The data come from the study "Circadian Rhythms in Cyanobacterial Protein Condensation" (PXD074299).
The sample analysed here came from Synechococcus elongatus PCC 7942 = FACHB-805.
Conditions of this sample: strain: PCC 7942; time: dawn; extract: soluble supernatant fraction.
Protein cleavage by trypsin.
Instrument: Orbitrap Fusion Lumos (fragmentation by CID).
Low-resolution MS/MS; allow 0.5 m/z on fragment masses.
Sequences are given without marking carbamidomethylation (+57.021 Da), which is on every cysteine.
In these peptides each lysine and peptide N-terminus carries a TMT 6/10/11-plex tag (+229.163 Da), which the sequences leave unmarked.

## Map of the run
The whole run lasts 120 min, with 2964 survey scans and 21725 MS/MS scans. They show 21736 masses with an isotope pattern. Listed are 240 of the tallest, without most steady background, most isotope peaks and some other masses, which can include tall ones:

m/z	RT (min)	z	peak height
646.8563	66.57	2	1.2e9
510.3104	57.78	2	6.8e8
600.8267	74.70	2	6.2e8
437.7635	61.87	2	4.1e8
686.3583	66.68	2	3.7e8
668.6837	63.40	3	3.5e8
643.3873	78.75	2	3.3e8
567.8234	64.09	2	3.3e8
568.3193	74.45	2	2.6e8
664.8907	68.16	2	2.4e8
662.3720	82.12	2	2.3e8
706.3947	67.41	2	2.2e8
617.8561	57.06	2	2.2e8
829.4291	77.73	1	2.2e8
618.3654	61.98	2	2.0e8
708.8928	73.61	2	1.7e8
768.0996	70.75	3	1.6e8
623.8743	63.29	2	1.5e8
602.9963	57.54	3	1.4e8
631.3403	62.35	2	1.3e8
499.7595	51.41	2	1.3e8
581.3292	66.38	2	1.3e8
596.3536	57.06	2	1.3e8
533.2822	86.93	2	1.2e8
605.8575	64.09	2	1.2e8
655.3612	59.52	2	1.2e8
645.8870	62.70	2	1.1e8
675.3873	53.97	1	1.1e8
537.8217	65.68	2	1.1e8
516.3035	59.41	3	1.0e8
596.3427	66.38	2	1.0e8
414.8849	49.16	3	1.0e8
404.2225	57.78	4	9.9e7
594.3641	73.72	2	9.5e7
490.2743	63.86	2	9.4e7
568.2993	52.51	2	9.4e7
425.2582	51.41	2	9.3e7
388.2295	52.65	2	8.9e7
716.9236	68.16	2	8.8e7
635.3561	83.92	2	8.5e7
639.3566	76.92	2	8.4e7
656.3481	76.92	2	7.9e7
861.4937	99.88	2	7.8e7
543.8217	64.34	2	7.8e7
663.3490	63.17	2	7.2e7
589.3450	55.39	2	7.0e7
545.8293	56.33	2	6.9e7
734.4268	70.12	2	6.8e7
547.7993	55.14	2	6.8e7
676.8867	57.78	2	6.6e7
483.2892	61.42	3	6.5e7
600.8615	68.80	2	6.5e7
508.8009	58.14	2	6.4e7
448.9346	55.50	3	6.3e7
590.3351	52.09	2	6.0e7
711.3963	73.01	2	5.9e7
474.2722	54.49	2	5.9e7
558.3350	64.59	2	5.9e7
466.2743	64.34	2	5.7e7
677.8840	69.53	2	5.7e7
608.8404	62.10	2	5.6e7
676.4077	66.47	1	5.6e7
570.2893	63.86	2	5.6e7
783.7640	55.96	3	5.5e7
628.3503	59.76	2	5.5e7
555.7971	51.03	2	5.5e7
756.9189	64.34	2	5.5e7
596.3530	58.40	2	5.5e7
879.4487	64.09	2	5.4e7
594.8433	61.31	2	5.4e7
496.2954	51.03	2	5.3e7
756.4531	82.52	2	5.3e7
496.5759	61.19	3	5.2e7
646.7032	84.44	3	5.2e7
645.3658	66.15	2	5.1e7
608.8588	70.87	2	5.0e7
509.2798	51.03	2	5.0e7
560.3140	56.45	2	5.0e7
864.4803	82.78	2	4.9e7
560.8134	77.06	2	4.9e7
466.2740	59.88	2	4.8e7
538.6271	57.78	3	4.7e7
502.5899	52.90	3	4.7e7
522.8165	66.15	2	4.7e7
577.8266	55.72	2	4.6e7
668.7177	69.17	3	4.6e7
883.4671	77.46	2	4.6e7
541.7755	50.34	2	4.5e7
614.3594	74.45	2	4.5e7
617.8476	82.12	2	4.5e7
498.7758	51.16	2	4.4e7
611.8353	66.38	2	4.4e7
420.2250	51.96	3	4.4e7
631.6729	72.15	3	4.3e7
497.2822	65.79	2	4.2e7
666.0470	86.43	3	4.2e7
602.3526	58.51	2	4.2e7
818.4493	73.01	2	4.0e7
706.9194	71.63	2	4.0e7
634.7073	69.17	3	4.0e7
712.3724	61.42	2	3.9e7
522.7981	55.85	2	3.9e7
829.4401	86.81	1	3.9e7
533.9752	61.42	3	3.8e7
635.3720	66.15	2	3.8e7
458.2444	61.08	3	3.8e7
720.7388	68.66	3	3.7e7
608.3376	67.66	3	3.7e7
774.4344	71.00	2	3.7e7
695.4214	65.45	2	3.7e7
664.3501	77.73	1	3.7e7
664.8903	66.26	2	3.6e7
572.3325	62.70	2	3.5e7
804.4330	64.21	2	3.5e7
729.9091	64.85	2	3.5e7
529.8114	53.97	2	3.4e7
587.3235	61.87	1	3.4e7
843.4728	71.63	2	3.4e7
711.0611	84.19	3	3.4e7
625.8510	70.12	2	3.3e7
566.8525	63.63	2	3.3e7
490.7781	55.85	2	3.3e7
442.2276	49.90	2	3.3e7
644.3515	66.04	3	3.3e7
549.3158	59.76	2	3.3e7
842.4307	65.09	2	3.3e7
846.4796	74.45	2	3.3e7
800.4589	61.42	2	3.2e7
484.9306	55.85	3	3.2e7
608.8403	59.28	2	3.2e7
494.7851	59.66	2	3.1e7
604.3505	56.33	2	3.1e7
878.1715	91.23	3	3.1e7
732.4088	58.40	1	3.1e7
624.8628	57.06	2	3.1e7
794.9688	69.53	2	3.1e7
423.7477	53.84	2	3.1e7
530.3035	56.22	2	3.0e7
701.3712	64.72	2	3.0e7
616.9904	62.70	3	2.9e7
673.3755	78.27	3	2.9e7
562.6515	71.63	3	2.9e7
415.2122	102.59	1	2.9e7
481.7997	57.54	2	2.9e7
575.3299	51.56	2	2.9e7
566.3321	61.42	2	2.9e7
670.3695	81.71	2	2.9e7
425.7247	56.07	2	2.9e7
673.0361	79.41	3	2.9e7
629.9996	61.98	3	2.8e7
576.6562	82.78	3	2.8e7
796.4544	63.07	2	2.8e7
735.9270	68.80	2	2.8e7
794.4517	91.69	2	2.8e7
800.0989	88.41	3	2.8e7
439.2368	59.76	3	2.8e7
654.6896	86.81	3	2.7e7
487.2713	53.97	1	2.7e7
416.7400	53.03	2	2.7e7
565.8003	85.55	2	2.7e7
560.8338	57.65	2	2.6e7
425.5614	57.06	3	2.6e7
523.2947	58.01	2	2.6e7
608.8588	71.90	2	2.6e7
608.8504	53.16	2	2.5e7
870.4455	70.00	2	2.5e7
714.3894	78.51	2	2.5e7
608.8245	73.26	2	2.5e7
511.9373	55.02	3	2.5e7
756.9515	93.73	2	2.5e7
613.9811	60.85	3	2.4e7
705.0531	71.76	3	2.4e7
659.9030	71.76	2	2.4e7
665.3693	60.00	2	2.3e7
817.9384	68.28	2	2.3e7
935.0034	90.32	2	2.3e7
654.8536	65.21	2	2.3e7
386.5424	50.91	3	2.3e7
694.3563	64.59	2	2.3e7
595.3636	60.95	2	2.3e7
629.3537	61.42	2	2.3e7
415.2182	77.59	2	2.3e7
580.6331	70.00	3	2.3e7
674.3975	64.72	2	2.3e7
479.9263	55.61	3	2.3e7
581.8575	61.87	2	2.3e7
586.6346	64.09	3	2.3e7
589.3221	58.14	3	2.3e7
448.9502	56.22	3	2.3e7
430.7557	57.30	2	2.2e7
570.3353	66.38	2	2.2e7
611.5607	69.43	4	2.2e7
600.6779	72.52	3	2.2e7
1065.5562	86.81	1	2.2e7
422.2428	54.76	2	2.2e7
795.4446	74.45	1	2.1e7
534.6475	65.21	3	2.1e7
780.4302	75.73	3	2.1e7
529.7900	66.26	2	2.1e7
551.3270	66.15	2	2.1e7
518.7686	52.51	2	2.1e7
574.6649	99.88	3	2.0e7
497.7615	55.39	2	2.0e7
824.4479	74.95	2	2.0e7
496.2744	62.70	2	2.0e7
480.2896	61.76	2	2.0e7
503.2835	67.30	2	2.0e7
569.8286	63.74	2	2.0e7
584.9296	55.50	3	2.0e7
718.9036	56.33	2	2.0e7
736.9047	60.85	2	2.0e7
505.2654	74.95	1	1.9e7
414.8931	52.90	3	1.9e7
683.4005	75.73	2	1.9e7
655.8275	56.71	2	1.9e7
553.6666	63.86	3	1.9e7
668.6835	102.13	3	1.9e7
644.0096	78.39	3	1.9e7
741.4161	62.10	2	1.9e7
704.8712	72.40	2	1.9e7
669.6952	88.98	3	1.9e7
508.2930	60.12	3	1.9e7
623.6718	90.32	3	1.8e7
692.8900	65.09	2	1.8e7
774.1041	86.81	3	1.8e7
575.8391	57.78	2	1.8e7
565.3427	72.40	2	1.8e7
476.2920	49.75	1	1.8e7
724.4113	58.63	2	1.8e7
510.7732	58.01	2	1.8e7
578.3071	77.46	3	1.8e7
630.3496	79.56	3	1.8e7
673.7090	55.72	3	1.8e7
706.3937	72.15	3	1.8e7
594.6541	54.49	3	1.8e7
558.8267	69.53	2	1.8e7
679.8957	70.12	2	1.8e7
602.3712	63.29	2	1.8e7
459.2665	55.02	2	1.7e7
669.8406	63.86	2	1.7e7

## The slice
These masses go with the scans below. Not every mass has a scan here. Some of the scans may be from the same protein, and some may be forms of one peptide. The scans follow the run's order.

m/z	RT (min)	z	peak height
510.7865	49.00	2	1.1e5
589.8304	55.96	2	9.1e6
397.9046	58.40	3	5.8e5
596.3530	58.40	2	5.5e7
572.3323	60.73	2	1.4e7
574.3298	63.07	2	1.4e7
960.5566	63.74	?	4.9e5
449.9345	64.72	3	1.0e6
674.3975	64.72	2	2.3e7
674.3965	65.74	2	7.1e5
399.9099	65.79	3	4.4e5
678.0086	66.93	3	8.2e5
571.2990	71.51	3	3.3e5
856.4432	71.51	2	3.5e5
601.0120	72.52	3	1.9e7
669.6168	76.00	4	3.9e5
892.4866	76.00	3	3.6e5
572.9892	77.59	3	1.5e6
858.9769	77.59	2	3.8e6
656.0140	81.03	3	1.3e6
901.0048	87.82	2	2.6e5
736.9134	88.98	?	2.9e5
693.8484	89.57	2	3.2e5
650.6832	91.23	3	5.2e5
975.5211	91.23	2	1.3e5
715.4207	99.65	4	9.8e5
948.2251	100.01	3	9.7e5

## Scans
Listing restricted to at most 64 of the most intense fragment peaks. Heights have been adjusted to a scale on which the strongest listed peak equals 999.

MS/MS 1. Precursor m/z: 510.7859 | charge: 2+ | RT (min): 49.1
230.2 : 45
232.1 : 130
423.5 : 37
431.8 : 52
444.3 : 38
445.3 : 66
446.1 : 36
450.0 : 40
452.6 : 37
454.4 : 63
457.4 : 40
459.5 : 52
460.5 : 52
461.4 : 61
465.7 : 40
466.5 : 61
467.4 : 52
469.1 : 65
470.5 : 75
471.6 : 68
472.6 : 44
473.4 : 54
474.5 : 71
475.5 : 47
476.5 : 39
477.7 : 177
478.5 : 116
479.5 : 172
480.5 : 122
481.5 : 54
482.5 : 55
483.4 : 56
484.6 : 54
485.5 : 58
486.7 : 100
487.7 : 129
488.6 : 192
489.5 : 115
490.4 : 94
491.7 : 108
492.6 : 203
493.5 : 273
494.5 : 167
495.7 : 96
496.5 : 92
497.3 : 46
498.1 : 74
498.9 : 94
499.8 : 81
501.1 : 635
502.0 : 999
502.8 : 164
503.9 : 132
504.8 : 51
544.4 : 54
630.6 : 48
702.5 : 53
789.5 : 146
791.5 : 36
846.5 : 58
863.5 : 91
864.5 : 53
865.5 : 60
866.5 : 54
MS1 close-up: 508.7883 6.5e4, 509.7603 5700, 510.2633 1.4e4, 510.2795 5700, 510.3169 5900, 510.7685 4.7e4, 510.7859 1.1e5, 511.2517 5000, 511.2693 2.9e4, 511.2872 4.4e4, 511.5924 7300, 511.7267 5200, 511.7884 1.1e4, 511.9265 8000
Peak assignments: 445.3 -> b2 +SQ, 544.4 -> b3 +V, 702.5 -> b5 +GT, 846.5 -> b7 +GS, 502.0 -> p-H2O++
Proposed peptides:
1) SQVGTGSR (probable, 95%)

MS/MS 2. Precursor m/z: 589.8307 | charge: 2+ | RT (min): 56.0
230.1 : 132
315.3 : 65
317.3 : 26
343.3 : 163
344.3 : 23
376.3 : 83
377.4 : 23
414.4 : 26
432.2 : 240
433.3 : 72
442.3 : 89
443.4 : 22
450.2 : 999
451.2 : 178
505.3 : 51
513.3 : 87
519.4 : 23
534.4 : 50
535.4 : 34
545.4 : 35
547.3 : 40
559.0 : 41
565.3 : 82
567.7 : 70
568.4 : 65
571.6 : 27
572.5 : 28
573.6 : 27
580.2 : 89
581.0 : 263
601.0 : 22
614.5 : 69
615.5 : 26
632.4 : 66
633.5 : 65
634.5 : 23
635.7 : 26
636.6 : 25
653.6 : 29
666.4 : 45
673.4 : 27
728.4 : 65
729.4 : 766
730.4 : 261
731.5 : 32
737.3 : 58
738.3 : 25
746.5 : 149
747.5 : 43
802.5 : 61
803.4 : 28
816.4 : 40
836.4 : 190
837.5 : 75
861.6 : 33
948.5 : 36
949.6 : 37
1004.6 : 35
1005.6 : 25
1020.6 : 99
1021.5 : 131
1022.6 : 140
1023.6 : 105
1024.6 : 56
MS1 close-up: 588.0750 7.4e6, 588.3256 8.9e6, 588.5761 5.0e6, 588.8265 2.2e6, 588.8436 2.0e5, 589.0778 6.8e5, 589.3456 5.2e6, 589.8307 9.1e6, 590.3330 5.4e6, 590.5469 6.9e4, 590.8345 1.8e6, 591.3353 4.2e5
Peak assignments: 450.2 -> y4, 565.3 -> y5 +N(+0.98), 737.3 -> y7 +AT, 836.4 -> y8 +V, 343.3 -> b1 +I, 442.3 -> b2 +V, 513.3 -> b3 +A, 614.5 -> b4 +T, 729.4 -> b5 +N(+0.98), 816.4 -> b6 +S, 1004.6 -> b8 +TS, 432.2 -> y4-H2O, 547.3 -> y5-H2O, 315.3 -> a1, 414.4 -> a2, 581.0 -> p-H2O++, 443.4 -> b2 iso1, 451.2 -> y4 iso1, 615.5 -> b4 iso1, 730.4 -> b5 iso1, 738.3 -> y7 iso1, 837.5 -> y8 iso1, 1005.6 -> b8 iso1
Proposed peptides:
1) IVATN(+0.98)STSR (secure, 99%)

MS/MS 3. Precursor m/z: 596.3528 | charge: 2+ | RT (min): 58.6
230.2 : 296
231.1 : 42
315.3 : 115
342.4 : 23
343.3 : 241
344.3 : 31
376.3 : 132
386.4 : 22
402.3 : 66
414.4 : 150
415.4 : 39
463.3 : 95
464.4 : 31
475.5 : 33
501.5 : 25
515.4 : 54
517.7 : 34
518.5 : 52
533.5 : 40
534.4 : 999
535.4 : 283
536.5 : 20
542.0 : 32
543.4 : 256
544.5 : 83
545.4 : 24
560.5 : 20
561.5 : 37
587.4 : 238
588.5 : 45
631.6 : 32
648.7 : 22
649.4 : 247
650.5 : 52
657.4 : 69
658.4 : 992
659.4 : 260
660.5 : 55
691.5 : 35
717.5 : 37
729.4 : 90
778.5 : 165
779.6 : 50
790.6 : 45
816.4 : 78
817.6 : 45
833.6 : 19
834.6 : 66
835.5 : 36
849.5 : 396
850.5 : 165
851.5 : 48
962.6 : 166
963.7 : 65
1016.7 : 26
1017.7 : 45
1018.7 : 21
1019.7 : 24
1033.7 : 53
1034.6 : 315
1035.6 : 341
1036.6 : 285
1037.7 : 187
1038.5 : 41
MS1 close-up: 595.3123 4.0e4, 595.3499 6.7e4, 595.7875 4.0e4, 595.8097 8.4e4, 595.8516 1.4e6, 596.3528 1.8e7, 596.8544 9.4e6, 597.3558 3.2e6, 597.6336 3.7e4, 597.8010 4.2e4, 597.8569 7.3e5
Peak assignments: 376.3 -> y1 +K, 463.3 -> y2 +S, 534.4 -> y3 +A, 649.4 -> y4 +D, 778.5 -> y5 +E, 849.5 -> y6 +A, 343.3 -> b1 +L, 414.4 -> b2 +A, 543.4 -> b3 +E, 658.4 -> b4 +D, 729.4 -> b5 +A, 315.3 -> a1, 386.4 -> a2, 515.4 -> a3, 587.4 -> p-H2O++, 415.4 -> b2 iso1, 464.4 -> y2 iso1, 535.4 -> y3 iso1, 544.5 -> b3 iso1, 650.5 -> y4 iso1, 659.4 -> b4 iso1, 779.6 -> y5 iso1, 850.5 -> y6 iso1
Proposed peptides:
1) LAEDASK (secure, 99%)

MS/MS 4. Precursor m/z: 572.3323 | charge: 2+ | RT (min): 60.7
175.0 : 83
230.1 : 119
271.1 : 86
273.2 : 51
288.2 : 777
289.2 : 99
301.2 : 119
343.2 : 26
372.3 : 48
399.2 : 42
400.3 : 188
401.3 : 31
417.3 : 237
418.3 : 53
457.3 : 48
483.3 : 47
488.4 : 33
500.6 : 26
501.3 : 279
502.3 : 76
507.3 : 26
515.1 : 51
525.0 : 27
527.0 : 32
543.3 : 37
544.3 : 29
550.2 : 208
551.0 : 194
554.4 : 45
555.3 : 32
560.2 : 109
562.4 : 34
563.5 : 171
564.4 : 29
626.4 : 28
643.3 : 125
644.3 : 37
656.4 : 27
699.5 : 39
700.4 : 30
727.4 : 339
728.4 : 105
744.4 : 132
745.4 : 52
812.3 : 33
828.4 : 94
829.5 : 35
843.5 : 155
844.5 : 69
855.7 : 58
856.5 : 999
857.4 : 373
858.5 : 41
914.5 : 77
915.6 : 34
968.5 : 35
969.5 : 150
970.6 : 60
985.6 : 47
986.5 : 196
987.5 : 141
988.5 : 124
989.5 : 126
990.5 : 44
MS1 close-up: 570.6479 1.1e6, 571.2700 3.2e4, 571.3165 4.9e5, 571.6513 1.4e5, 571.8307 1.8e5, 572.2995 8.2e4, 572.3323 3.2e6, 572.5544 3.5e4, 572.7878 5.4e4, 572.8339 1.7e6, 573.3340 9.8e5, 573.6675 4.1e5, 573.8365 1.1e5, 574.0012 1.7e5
Peak assignments: 175.0 -> y1 +R, 288.2 -> y2 +L, 417.3 -> y3 +E, 643.3 -> y5 +PE, 744.4 -> y6 +T, 843.5 -> y7 +V, 301.2 -> b1 +A, 400.3 -> b2 +V, 501.3 -> b3 +T, 727.4 -> b5 +PE, 856.5 -> b6 +E, 969.5 -> b7 +L, 271.1 -> y2-NH3, 399.2 -> y3-H2O, 626.4 -> y5-NH3, 483.3 -> b3-H2O, 273.2 -> a1, 372.3 -> a2, 699.5 -> a5, 563.5 -> p-H2O++, 401.3 -> b2 iso1, 418.3 -> y3 iso1, 502.3 -> b3 iso1, 644.3 -> y5 iso1, 728.4 -> b5 iso1, 745.4 -> y6 iso1, 844.5 -> y7 iso1, 857.4 -> b6 iso1, 970.6 -> b7 iso1
Proposed peptides:
1) AVTPEELR (secure, 99%)

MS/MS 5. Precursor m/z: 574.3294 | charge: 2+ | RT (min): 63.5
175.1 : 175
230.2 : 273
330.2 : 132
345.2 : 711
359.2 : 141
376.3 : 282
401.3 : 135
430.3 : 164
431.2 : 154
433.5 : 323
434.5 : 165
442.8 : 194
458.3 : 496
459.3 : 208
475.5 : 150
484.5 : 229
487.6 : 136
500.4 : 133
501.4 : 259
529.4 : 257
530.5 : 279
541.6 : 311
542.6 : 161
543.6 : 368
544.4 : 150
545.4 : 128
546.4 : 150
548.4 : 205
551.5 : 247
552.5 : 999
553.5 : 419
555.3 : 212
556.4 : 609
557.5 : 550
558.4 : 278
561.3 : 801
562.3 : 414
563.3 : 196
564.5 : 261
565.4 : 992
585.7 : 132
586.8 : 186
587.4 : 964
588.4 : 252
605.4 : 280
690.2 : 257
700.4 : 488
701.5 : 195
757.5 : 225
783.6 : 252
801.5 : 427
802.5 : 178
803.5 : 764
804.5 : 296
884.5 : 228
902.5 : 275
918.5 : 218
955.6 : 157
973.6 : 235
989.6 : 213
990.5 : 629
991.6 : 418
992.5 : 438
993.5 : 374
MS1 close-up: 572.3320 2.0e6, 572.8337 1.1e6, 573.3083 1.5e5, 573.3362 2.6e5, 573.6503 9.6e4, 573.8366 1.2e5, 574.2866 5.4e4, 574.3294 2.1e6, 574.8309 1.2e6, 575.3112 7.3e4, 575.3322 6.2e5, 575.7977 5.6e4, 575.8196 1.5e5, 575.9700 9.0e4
Peak assignments: 175.1 -> y1 +R, 561.3 -> y5, 803.5 -> y7 +IE, 345.2 -> b1 +D, 458.3 -> b2 +I, 587.4 -> b3 +E, 700.4 -> b4 +L, 801.5 -> b5 +T, 902.5 -> b6 +T, 973.6 -> b7 +A, 330.2 -> y3-NH3, 884.5 -> b6-H2O, 955.6 -> b7-H2O, 430.3 -> a2 or y4-H2O, 565.4 -> p-H2O++, 459.3 -> b2 iso1, 588.4 -> b3 iso1, 701.5 -> b4 iso1, 802.5 -> b5 iso1, 804.5 -> y7 iso1
Proposed peptides:
1) DIELTTAR (secure, 99%)

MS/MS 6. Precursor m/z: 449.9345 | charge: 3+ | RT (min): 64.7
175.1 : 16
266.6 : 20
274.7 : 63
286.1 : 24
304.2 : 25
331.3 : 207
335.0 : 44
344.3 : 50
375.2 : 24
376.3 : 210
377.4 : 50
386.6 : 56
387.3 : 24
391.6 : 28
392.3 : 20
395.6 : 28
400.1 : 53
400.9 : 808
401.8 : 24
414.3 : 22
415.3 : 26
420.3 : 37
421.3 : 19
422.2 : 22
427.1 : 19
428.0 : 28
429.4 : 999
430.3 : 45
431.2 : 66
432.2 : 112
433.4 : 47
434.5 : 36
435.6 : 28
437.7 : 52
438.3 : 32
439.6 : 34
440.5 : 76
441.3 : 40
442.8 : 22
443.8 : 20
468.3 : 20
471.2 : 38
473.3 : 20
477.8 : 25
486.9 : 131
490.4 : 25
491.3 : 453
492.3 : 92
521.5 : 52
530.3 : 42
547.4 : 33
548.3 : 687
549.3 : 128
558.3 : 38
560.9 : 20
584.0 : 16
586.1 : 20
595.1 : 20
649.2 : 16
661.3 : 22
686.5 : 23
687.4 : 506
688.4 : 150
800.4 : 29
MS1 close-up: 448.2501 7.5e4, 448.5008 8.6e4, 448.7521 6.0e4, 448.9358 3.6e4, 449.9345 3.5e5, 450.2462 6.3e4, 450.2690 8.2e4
Peak assignments: 376.3 -> y1 +K, 491.3 -> y2 +D, 548.3 -> y3 +G, 661.3 -> y4 +L, 331.3 -> y4++, 471.2 -> b2 +QL, 558.3 -> b3 +S, 687.4 -> b4 +E, 800.4 -> b5 +L, 400.9 -> b5++, 429.4 -> b6++ +G, 486.9 -> b7++ or y7-H2O++, 377.4 -> y1 iso1, 492.3 -> y2 iso1, 549.3 -> y3 iso1, 688.4 -> b4 iso1
Proposed peptides:
1) QLSELGDK (secure, 99%)

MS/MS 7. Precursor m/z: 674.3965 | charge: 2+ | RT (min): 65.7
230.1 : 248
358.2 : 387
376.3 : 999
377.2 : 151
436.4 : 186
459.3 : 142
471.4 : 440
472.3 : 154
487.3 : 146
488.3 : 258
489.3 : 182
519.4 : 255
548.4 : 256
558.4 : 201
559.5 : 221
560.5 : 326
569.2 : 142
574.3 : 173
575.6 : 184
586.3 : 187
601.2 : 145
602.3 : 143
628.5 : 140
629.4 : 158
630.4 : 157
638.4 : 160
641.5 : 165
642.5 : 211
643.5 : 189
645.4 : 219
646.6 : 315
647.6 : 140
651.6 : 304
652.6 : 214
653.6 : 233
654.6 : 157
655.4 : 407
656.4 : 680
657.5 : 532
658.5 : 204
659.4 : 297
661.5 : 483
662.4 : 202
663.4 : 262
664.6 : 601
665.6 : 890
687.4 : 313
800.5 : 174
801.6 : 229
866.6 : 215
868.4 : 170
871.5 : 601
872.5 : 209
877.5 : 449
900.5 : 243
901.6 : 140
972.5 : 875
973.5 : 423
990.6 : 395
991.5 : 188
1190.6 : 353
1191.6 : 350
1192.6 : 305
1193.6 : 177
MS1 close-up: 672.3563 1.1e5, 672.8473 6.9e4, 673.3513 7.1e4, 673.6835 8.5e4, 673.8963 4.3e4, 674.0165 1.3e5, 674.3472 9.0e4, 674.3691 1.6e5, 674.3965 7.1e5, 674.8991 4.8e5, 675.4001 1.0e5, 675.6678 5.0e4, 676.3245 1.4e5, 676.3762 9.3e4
Same neutral mass as scan 6, at another charge. Recurring here: that scan's b2, b3, b4, b5, y1, y3 and y4.
Peak assignments: 376.3 -> y1 +K, 548.4 -> y3 +GD, 661.5 -> y4 +L, 877.5 -> y6 +SE, 990.6 -> y7 +L, 358.2 -> b1 +Q, 471.4 -> b2 +L, 558.4 -> b3 +S, 687.4 -> b4 +E, 800.5 -> b5 +L, 972.5 -> b7 +GD, 659.4 -> a4, 665.6 -> p-H2O++, 377.2 -> y1 iso1, 472.3 -> b2 iso1, 662.4 -> y4 iso1, 973.5 -> b7 iso1, 991.5 -> y7 iso1
Proposed peptides:
1) QLSELGDK (secure, 99%)

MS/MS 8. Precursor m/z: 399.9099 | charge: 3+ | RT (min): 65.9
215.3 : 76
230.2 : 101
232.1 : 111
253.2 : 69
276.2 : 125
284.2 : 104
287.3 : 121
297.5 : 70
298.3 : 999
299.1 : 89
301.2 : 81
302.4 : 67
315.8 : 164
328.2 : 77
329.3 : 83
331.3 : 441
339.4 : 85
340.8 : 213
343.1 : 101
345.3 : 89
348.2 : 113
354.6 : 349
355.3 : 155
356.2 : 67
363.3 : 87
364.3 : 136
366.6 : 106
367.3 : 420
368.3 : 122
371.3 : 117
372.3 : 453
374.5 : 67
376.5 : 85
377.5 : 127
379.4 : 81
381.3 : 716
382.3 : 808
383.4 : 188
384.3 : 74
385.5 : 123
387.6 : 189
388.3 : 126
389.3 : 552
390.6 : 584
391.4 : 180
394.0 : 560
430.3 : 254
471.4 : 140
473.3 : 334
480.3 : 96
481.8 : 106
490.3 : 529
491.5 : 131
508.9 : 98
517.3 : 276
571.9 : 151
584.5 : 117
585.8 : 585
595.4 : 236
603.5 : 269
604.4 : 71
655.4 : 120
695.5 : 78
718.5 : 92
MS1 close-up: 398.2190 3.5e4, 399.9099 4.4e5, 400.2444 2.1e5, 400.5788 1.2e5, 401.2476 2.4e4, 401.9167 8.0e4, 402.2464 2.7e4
Peak assignments: 276.2 -> y2 +TR, 389.3 -> y3 +L, 490.3 -> y4 +T, 603.5 -> y5 +L, 718.5 -> y6 +D, 367.3 -> b1 +H, 480.3 -> b2 +L, 595.4 -> b3 +D, 298.3 -> b3++, 354.6 -> b4++ +L, 371.3 -> y3-H2O, 394.0 -> p-H2O+++, 368.3 -> b1 iso1, 491.5 -> y4 iso1, 604.4 -> y5 iso1
Proposed peptides:
1) HLDLTLTR (secure, 99%)

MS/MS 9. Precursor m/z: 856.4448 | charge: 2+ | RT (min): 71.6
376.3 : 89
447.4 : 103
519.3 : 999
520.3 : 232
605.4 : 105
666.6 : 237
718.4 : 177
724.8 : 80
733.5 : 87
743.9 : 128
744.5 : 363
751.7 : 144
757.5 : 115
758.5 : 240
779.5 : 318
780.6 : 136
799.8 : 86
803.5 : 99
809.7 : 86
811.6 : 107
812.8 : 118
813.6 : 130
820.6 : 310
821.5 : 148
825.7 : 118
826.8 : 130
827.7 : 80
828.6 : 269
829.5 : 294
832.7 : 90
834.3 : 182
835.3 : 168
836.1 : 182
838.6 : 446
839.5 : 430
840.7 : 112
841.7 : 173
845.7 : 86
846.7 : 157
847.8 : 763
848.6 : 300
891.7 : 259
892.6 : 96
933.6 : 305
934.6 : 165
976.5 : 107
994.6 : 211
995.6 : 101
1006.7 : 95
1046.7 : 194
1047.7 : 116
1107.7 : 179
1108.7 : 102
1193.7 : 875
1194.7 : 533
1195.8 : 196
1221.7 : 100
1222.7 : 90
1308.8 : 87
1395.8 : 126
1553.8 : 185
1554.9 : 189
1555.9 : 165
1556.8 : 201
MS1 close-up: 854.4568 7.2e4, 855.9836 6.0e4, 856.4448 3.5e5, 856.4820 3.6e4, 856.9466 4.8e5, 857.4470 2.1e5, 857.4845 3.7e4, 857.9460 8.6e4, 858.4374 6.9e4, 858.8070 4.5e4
Peak assignments: 605.4 -> y5, 718.4 -> y6 +L, 933.6 -> y8 +SQ, 1046.7 -> y9 +L, 1193.7 -> y10 +F, 1308.8 -> y11 +D, 1395.8 -> y12 +S, 519.3 -> b3 +SSD, 666.6 -> b4 +F, 779.5 -> b5 +L, 994.6 -> b7 +SQ, 1107.7 -> b8 +L, 1221.7 -> b9 +N, 976.5 -> b7-H2O, 376.3 -> a2, 838.6 -> a6, 847.8 -> p-H2O++, 520.3 -> b3 iso1, 780.6 -> b5 iso1, 934.6 -> y8 iso1, 995.6 -> b7 iso1, 1047.7 -> y9 iso1, 1108.7 -> b8 iso1, 1194.7 -> y10 iso1, 1222.7 -> b9 iso1
Proposed peptides:
1) SSDFLSQLNTSQR (secure, 99%)

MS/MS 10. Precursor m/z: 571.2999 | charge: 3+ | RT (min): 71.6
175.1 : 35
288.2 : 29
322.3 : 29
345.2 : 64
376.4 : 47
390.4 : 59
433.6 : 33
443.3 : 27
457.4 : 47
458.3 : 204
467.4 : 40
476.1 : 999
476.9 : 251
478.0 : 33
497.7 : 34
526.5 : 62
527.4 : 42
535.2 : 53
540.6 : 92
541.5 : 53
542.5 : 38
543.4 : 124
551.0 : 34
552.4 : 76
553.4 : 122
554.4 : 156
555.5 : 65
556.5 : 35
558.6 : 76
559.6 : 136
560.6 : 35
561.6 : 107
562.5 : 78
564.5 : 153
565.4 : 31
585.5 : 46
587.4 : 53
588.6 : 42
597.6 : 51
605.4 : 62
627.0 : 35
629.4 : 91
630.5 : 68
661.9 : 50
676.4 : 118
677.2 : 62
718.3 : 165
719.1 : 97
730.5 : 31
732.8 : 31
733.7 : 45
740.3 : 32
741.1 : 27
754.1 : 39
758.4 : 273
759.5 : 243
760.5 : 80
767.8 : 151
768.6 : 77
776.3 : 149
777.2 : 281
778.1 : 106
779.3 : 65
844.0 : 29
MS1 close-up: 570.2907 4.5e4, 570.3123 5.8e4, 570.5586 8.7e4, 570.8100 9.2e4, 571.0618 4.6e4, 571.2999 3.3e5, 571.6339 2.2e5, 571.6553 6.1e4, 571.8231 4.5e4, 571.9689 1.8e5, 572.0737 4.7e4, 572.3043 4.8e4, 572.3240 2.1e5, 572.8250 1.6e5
Peak assignments: 175.1 -> y1 +R, 605.4 -> y5, 718.3 -> y6 +L, 467.4 -> y8++ +SQ, 554.4 -> b8++, 458.3 -> y8-H2O++, 719.1 -> y6 iso1
Proposed peptides:
1) SSDFLSQLNTSQR (probable, 90%)

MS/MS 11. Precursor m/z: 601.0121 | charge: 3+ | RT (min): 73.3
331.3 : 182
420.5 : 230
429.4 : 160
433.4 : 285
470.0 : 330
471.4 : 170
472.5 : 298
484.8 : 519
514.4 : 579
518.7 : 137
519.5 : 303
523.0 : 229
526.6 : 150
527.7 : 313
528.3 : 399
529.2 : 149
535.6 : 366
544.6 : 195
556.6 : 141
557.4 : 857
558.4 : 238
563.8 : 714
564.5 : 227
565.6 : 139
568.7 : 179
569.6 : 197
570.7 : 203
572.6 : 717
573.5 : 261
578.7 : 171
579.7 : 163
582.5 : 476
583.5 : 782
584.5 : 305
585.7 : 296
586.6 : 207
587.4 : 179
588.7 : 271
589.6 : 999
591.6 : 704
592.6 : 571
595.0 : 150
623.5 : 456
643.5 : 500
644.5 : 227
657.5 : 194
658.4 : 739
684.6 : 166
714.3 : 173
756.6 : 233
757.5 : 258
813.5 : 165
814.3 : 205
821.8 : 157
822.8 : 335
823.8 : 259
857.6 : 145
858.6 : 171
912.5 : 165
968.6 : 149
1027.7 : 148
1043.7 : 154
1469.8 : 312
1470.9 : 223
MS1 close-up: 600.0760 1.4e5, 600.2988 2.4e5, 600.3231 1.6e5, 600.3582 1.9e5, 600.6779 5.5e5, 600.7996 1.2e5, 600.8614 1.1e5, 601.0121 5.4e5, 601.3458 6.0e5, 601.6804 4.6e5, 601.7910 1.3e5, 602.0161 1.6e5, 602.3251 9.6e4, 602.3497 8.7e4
Peak assignments: 331.3 -> y2 +RR, 472.5 -> y8++, 523.0 -> y9++ +T, 756.6 -> b5, 857.6 -> b6 +T, 1027.7 -> b8 +VA, 563.8 -> b9++ +V, 1469.8 -> b12 +EVD, 813.5 -> b13++ +R, 470.0 -> b7-H2O++, 514.4 -> b3 or b8++, 595.0 -> p-H2O+++, 1470.9 -> b12 iso1
Proposed peptides:
1) NLGLETVAVEVDRR selected as M+1 (probable, 85%)

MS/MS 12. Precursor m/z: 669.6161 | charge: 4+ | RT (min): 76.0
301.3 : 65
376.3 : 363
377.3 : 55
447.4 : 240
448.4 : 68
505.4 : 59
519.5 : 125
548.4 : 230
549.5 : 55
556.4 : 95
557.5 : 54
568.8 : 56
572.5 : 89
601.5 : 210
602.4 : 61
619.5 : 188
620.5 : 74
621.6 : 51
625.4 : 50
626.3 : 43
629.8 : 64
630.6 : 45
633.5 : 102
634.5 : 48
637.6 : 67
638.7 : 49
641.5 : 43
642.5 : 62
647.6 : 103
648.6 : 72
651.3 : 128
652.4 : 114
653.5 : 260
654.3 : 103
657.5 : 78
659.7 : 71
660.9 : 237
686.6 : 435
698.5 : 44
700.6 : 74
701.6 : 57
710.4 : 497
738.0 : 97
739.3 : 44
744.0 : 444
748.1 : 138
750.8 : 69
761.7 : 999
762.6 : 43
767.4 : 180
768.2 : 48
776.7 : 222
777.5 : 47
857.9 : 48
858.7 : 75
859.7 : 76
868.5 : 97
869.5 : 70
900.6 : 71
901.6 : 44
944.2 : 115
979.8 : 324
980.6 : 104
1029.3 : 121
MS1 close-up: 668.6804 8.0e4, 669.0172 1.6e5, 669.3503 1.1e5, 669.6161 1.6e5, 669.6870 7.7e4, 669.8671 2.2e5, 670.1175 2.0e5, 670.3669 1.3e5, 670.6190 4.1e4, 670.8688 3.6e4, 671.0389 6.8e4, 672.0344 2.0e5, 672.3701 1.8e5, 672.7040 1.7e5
Peak assignments: 376.3 -> y1 +K, 447.4 -> y2 +A, 548.4 -> y3 +T, 619.5 -> y4 +A, 698.5 -> b10++, 748.1 -> b11++ +V, 776.7 -> b12++ +G, 944.2 -> b15++ +YGD, 979.8 -> b16++ +A, 1029.3 -> b17++ +V, 601.5 -> y4-H2O, 700.6 -> y5-H2O, 767.4 -> b5-NH3 or b12-H2O++, 377.3 -> y1 iso1, 448.4 -> y2 iso1, 549.5 -> y3 iso1, 620.5 -> y4 iso1
Proposed peptides:
1) LAEQIHPTEFVGYGDAVATAK (secure, 99%)

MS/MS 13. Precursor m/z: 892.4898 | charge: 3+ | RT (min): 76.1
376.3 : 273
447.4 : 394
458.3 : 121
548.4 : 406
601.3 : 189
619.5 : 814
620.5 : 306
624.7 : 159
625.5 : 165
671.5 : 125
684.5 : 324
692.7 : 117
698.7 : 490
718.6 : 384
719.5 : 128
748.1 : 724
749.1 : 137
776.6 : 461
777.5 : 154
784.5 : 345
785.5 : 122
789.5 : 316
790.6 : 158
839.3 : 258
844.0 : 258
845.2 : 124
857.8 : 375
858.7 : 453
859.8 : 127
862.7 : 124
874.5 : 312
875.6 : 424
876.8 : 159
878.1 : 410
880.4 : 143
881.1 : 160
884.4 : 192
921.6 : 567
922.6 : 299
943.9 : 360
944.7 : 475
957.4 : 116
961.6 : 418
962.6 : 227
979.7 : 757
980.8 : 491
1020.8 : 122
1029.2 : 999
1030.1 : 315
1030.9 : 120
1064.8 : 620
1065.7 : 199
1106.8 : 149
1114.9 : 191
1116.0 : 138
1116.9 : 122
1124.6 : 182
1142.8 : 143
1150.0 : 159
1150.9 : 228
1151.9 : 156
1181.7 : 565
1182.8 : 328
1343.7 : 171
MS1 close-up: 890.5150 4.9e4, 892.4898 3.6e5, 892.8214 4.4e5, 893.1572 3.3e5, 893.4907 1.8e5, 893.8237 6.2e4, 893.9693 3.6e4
Same neutral mass as scan 12, at another charge and at about the same time. Shared peaks include scan 12's b12++, b15++, b16++, b17++, y1, y2, y3 and y4.
Peak assignments: 376.3 -> y1 +K, 447.4 -> y2 +A, 548.4 -> y3 +T, 619.5 -> y4 +A, 718.6 -> y5 +V, 789.5 -> y6 +A, 961.6 -> y8 +GD, 1124.6 -> y9 +Y, 1181.7 -> y10 +G, 878.1 -> y15++, 671.5 -> b4, 784.5 -> b5 +I, 921.6 -> b6 +H, 698.7 -> b10++, 748.1 -> b11++ +V, 776.6 -> b12++ +G, 943.9 -> b15++ +YGD, 979.7 -> b16++ +A, 1029.2 -> b17++ +V, 1064.8 -> b18++ +A, 1150.9 -> b20++ +TA, 620.5 -> y4 iso1, 719.5 -> y5 iso1, 785.5 -> b5 iso1, 790.6 -> y6 iso1, 922.6 -> b6 iso1, 962.6 -> y8 iso1, 1182.8 -> y10 iso1
Proposed peptides:
1) LAEQIHPTEFVGYGDAVATAK (secure, 99%)

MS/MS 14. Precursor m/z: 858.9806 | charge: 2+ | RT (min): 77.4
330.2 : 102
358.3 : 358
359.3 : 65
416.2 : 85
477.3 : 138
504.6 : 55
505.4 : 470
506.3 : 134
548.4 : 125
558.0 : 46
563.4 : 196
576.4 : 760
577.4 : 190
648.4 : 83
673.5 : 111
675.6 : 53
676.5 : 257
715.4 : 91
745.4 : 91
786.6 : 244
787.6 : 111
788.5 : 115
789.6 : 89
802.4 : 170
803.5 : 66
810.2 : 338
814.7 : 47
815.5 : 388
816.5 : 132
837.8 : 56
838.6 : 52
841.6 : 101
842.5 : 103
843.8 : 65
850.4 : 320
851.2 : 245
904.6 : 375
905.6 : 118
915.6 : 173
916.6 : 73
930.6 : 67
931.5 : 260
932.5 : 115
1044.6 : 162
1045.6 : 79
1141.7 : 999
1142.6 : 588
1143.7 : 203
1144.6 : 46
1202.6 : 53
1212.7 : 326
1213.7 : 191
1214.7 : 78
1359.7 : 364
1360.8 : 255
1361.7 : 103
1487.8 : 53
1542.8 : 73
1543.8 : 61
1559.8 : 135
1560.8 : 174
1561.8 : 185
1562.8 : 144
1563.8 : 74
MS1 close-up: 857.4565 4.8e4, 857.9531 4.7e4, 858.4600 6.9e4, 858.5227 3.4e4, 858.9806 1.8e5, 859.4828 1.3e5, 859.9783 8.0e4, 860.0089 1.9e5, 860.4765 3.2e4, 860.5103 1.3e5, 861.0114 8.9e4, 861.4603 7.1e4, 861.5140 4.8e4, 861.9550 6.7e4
Peak assignments: 786.6 -> y7, 915.6 -> y8 +E, 1141.7 -> y10 +PE, 1212.7 -> y11 +A, 1359.7 -> y12 +F, 358.3 -> b1 +Q, 505.4 -> b2 +F, 576.4 -> b3 +A, 802.4 -> b5 +PE, 931.5 -> b6 +E, 1202.6 -> b9 +ISA, 1542.8 -> b12 +QVL, 330.2 -> a1, 477.3 -> a2, 548.4 -> a3, 673.5 -> b4 or y6, 1044.6 -> y9 or b7, 850.4 -> p-H2O++, 359.3 -> b1 iso1, 506.3 -> b2 iso1, 577.4 -> b3 iso1, 787.6 -> y7 iso1, 803.5 -> b5 iso1, 916.6 -> y8 iso1, 932.5 -> b6 iso1, 1142.6 -> y10 iso1, 1213.7 -> y11 iso1, 1360.8 -> y12 iso1, 1543.8 -> b12 iso1
Proposed peptides:
1) QFAPEEISAQVLR (secure, 99%)

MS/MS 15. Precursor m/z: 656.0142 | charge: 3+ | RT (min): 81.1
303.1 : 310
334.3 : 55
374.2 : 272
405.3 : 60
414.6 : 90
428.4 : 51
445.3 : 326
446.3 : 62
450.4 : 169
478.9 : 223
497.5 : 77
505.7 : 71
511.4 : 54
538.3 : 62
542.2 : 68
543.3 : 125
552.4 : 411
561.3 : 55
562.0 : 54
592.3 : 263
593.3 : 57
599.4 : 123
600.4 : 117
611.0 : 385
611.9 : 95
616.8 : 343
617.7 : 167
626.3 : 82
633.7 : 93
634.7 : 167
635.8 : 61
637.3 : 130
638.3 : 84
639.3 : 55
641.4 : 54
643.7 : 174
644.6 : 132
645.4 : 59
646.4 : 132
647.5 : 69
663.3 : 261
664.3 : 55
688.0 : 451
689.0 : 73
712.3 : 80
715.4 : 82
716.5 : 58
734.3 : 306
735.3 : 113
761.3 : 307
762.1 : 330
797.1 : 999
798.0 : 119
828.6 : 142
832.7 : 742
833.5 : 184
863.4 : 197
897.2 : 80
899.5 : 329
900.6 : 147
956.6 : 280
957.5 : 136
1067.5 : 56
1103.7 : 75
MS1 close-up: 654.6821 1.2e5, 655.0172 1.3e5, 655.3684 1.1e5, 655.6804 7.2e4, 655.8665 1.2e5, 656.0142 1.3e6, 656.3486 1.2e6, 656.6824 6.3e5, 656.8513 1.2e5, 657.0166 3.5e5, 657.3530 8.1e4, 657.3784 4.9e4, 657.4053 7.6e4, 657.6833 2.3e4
Peak assignments: 303.1 -> y2 +QR, 374.2 -> y3 +A, 445.3 -> y4 +A, 592.3 -> y5 +M(+15.99), 663.3 -> y6 +A, 734.3 -> y7 +A, 863.4 -> y8 +E, 505.7 -> y9++ +F, 1067.5 -> y10 +G, 626.3 -> y12++ +LA, 715.4 -> b5, 828.6 -> b6 +L, 899.5 -> b7 +A, 450.4 -> b7++, 956.6 -> b8 +G, 478.9 -> b8++, 1103.7 -> b9 +F, 552.4 -> b9++, 616.8 -> b10++ +E, 688.0 -> b12++ +AA, 761.3 -> b13++ +M(+15.99), 797.1 -> b14++ +A, 832.7 -> b15++ +A, 646.4 -> y6-NH3, 543.3 -> b9-H2O++, 446.3 -> y4 iso1, 593.3 -> y5 iso1, 647.5 -> y6-NH3 iso1, 664.3 -> y6 iso1, 735.3 -> y7 iso1, 900.6 -> b7 iso1, 957.5 -> b8 iso1
Proposed peptides:
1) GLTVDLAGFEAAM(+15.99)AAQR (secure, 99%)

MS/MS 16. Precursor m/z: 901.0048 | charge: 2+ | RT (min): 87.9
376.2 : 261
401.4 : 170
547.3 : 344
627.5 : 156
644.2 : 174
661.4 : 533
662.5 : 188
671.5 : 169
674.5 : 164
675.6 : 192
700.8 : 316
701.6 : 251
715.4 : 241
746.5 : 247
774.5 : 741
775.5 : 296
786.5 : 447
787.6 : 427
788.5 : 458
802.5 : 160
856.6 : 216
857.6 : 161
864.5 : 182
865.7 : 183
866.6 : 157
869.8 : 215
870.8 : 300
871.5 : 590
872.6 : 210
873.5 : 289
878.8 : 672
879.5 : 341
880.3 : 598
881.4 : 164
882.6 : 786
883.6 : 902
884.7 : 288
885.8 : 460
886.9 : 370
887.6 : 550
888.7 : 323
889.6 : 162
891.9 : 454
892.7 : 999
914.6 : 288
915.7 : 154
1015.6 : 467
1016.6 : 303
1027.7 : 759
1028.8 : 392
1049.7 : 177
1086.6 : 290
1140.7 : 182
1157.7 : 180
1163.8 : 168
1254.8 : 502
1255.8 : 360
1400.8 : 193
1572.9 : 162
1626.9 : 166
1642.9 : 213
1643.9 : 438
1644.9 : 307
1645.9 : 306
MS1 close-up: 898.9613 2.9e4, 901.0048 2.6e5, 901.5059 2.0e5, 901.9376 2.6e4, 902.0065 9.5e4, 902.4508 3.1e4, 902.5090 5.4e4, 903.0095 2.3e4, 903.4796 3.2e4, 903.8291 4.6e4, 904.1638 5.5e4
Peak assignments: 401.4 -> y3 +LIR, 715.4 -> y6 +ANE, 786.5 -> y7 +A, 914.6 -> y8 +Q, 1027.7 -> y9 +L, 1140.7 -> y10 +I, 1254.8 -> y11 +N, 547.3 -> b3 +STE, 661.4 -> b4 +N, 774.5 -> b5 +I, 887.6 -> b6 +L, 1015.6 -> b7 +Q, 1086.6 -> b8 +A, 1157.7 -> b9 +A, 1400.8 -> b11 +NE, 1626.9 -> b13 +LI, 746.5 -> a5, 644.2 -> b4-NH3 or y5, 891.9 -> p-H2O++, 662.5 -> b4 iso1, 775.5 -> b5 iso1, 888.7 -> b6 iso1, 915.7 -> y8 iso1, 1016.6 -> b7 iso1, 1028.8 -> y9 iso1, 1255.8 -> y11 iso1
Proposed peptides:
1) STENILQAANELIR (secure, 99%)

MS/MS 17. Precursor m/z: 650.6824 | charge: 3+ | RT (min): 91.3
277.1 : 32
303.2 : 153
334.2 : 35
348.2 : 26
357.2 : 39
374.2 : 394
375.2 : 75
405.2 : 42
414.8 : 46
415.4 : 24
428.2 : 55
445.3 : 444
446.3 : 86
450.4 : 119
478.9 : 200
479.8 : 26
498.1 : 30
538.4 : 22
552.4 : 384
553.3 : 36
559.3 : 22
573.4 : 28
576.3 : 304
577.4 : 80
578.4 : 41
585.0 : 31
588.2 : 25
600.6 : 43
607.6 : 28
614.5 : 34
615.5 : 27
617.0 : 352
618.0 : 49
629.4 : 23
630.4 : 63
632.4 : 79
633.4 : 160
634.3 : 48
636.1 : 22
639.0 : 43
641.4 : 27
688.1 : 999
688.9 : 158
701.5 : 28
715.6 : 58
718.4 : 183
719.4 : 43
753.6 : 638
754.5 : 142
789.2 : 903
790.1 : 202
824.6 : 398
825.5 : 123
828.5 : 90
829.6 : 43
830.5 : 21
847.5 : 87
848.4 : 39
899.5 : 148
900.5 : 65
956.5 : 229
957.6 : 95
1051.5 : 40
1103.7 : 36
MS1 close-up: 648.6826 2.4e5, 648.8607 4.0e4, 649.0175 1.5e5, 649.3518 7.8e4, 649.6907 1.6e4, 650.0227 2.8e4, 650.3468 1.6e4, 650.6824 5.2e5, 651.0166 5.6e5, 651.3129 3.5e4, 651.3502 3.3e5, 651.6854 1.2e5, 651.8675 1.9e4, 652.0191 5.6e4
Compared with scan 15, this peptide measures about 16.00 Da lighter. The peaks in common include scan 15's b8++, b9, b9++, b10++, b12++, y2, y3 and y4. Moved by the same mass, divided by the ion's charge: that scan's b13++ to 753.6, b14++ to 789.2, b15++ to 824.6, y5 to 576.3, y7 to 718.4.
Peak assignments: 303.2 -> y2 +QR, 374.2 -> y3 +A, 445.3 -> y4 +A, 576.3 -> y5 +M, 718.4 -> y7 +AA, 847.5 -> y8 +E, 1051.5 -> y10 +GF, 715.6 -> b5, 828.5 -> b6 +L, 899.5 -> b7 +A, 450.4 -> b7++, 956.5 -> b8 +G, 478.9 -> b8++, 1103.7 -> b9 +F, 552.4 -> b9++, 617.0 -> b10++ +E, 688.1 -> b12++ +AA, 753.6 -> b13++ +M, 789.2 -> b14++ +A, 824.6 -> b15++ +A, 357.2 -> y3-NH3, 428.2 -> y4-NH3, 559.3 -> y5-NH3, 630.4 -> y6-NH3, 375.2 -> y3 iso1, 446.3 -> y4 iso1, 577.4 -> y5 iso1, 719.4 -> y7 iso1, 829.6 -> b6 iso1, 848.4 -> y8 iso1, 900.5 -> b7 iso1, 957.6 -> b8 iso1
Proposed peptides:
1) GLTVDLAGFEAAMAAQR (secure, 99%)

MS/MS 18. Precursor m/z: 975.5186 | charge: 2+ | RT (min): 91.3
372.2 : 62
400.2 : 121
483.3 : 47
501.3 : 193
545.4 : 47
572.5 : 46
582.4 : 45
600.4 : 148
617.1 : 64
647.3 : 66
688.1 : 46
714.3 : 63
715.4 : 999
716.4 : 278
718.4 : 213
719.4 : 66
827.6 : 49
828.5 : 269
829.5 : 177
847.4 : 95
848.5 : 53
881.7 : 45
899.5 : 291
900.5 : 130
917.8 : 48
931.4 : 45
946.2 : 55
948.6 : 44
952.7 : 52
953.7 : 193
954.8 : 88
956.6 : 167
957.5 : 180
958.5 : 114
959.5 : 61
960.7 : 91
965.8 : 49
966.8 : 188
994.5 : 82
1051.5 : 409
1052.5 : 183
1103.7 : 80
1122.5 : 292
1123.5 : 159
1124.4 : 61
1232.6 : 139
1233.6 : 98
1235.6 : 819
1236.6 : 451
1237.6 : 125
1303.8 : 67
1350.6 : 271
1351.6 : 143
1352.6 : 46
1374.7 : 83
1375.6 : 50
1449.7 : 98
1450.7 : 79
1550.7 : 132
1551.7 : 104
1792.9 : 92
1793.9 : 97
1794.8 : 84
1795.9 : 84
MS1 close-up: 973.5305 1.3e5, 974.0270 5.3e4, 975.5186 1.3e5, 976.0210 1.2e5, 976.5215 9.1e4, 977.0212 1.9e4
Same neutral mass as scan 17, in a different charge state and at about the same time. Recurring here: that scan's b5, b6, b7, b8, b9, y7, y8 and y10.
Peak assignments: 647.3 -> y6, 718.4 -> y7 +A, 847.4 -> y8 +E, 994.5 -> y9 +F, 1051.5 -> y10 +G, 1122.5 -> y11 +A, 1235.6 -> y12 +L, 1350.6 -> y13 +D, 1449.7 -> y14 +V, 1550.7 -> y15 +T, 400.2 -> b2 +GL, 501.3 -> b3 +T, 600.4 -> b4 +V, 715.4 -> b5 +D, 828.5 -> b6 +L, 899.5 -> b7 +A, 956.6 -> b8 +G, 1103.7 -> b9 +F, 1232.6 -> b10 +E, 1303.8 -> b11 +A, 1374.7 -> b12 +A, 483.3 -> b3-H2O, 582.4 -> b4-H2O, 372.2 -> a2, 572.5 -> a4, 966.8 -> p-H2O++, 716.4 -> b5 iso1, 719.4 -> y7 iso1, 829.5 -> b6 iso1, 848.5 -> y8 iso1, 900.5 -> b7 iso1, 1052.5 -> y10 iso1, 1123.5 -> y11 iso1, 1233.6 -> b10 iso1, 1236.6 -> y12 iso1, 1351.6 -> y13 iso1, 1375.6 -> b12 iso1, 1450.7 -> y14 iso1, 1551.7 -> y15 iso1
Proposed peptides:
1) GLTVDLAGFEAAMAAQR (secure, 99%)

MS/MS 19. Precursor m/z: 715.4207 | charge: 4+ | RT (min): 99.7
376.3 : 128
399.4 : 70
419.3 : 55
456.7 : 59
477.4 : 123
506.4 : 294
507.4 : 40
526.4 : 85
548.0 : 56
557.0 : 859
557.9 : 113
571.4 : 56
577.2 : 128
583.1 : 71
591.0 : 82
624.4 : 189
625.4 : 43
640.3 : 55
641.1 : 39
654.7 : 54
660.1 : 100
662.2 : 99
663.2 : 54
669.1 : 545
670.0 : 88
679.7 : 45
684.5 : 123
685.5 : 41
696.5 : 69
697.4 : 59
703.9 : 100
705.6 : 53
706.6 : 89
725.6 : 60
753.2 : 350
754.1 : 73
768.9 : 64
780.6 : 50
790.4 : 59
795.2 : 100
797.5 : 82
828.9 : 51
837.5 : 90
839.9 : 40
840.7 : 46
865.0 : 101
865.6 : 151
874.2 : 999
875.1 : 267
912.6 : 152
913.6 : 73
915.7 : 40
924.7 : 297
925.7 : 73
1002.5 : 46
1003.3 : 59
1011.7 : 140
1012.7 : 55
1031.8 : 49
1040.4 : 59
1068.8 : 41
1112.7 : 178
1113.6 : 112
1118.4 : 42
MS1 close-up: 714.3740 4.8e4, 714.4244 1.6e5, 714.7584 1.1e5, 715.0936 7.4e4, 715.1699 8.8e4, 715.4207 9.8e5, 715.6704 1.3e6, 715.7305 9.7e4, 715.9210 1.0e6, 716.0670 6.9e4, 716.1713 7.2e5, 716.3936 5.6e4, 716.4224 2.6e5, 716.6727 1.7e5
Peak assignments: 376.3 -> y1 +K, 477.4 -> y2 +T, 624.4 -> y3 +M(+15.99), 780.6 -> y5 +GV, 837.5 -> y6 +G, 419.3 -> y6++, 526.4 -> y8++ +TL, 591.0 -> y9++ +E, 669.1 -> y11++ +GV, 725.6 -> y12++ +L, 768.9 -> y13++ +S, 874.2 -> y15++ +PL, 924.7 -> y16++ +T, 571.4 -> b3 +DIL, 684.5 -> b4 +L, 797.5 -> b5 +L, 912.6 -> b6 +D, 1011.7 -> b7 +V, 506.4 -> b7++, 1112.7 -> b8 +T, 557.0 -> b8++, 662.2 -> b10++ +PL, 1068.8 -> b19++, 1118.4 -> b20++ +V, 660.1 -> y11-H2O++, 865.0 -> y15-H2O++, 753.2 -> b12-H2O++, 625.4 -> y3 iso1, 685.5 -> b4 iso1, 913.6 -> b6 iso1, 1012.7 -> b7 iso1, 1113.6 -> b8 iso1
Proposed peptides:
1) DILLLDVTPLSLGVETLGGVM(+15.99)TK (secure, 99%)

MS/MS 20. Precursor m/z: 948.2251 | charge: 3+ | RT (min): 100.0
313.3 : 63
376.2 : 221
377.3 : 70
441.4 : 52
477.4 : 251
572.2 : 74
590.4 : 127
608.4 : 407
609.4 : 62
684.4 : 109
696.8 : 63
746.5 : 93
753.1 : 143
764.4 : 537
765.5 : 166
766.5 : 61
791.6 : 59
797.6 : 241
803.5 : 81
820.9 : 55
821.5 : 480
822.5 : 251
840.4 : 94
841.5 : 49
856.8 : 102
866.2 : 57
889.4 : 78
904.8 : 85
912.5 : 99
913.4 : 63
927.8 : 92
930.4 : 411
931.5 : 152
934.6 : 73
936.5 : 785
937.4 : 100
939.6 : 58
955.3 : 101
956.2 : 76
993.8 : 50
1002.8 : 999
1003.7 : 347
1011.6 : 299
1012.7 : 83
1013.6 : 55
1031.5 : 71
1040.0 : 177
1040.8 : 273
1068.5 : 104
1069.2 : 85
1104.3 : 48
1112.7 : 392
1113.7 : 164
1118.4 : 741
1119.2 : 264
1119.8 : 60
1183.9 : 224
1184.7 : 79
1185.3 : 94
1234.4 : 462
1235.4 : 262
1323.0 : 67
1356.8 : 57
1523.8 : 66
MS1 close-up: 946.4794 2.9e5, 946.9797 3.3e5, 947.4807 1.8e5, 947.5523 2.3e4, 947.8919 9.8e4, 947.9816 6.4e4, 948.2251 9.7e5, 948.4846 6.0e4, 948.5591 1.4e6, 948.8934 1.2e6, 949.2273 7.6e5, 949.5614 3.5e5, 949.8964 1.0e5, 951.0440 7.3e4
Against scan 19, the neutral mass is about 16.00 Da lighter. Shared peaks include that scan's b4, b5, b6, b8, b19++, b20++, y1 and y2. Shifted by that mass, divided by the ion's charge: scan 19's y3 to 608.4, y5 to 764.4, y6 to 821.5, y15++ to 866.2.
Peak assignments: 376.2 -> y1 +K, 477.4 -> y2 +T, 608.4 -> y3 +M, 764.4 -> y5 +GV, 821.5 -> y6 +G, 934.6 -> y7 +L, 866.2 -> y15++, 684.4 -> b4, 797.6 -> b5 +L, 912.5 -> b6 +D, 1112.7 -> b8 +VT, 1323.0 -> b10 +PL, 840.4 -> b14++, 904.8 -> b15++ +E, 955.3 -> b16++ +T, 1040.0 -> b18++ +LG, 1068.5 -> b19++ +G, 1118.4 -> b20++ +V, 1183.9 -> b21++ +M, 1234.4 -> b22++ +T, 590.4 -> y3-H2O, 746.5 -> y5-H2O, 803.5 -> y6-H2O, 753.1 -> b12-H2O++, 1002.8 -> b17-H2O++, 1011.6 -> b7 or b17++, 377.3 -> y1 iso1, 609.4 -> y3 iso1, 765.5 -> y5 iso1, 822.5 -> y6 iso1, 913.4 -> b6 iso1, 1113.7 -> b8 iso1
Proposed peptides:
1) DILLLDVTPLSLGVETLGGVMTK (secure, 99%)

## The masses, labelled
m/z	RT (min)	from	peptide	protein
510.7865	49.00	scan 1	SQVGTGSR	prfA
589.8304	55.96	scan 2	IVATN(+0.98)STSR	rpsP
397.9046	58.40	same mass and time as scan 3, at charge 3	LAEDASK	dnaK2
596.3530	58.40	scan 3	LAEDASK	dnaK2
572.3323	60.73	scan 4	AVTPEELR	alaS
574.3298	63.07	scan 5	DIELTTAR	prfA
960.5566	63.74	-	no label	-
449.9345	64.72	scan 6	QLSELGDK	dnaK2
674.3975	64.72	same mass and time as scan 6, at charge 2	QLSELGDK	dnaK2
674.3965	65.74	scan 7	QLSELGDK	dnaK2
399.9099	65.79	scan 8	HLDLTLTR	dnaK2
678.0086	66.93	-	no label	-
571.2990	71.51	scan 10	SSDFLSQLNTSQR	ATP-dependent DNA helicase (Q31L71)
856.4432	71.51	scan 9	SSDFLSQLNTSQR	ATP-dependent DNA helicase (Q31L71)
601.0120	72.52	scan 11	NLGLETVAVEVDRR selected as M+1	Dihydrolipoyl dehydrogenase (Q31NZ1)
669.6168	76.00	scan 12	LAEQIHPTEFVGYGDAVATAK	alaS
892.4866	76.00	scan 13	LAEQIHPTEFVGYGDAVATAK	alaS
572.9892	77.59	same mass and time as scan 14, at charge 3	QFAPEEISAQVLR	dnaK2
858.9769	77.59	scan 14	QFAPEEISAQVLR	dnaK2
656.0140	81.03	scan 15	GLTVDLAGFEAAM(+15.99)AAQR	alaS
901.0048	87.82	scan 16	STENILQAANELIR	ATP-dependent DNA helicase (Q31L71)
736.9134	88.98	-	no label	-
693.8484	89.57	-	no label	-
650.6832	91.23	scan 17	GLTVDLAGFEAAMAAQR	alaS
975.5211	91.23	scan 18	GLTVDLAGFEAAMAAQR	alaS
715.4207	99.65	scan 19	DILLLDVTPLSLGVETLGGVM(+15.99)TK	dnaK2
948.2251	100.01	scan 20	DILLLDVTPLSLGVETLGGVMTK	dnaK2

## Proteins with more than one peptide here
- Scans 1 and 5: 2 peptides of Peptide chain release factor 1 (prfA, Q31L36). These scans cover residues 225-232 and 300-307 of its 368 residues.
- Scans 3, 6, 7, 8, 14, 19 and 20: 5 peptides of Chaperone protein dnaK2 (dnaK2, P50021). These scans cover residues 108-120, 122-128, 289-296, 382-404 and 543-550 of its 634 residues.
- Scans 4, 12, 13, 15, 17 and 18: 3 peptides of Alanine--tRNA ligase (alaS, Q31PW3). These scans cover residues 408-424, 445-465 and 599-606 of its 876 residues.
- Scans 9, 10 and 16: 2 peptides of ATP-dependent DNA helicase (Synpcc7942_2168, Q31L71). These scans cover residues 2-14 and 339-352 of its 794 residues.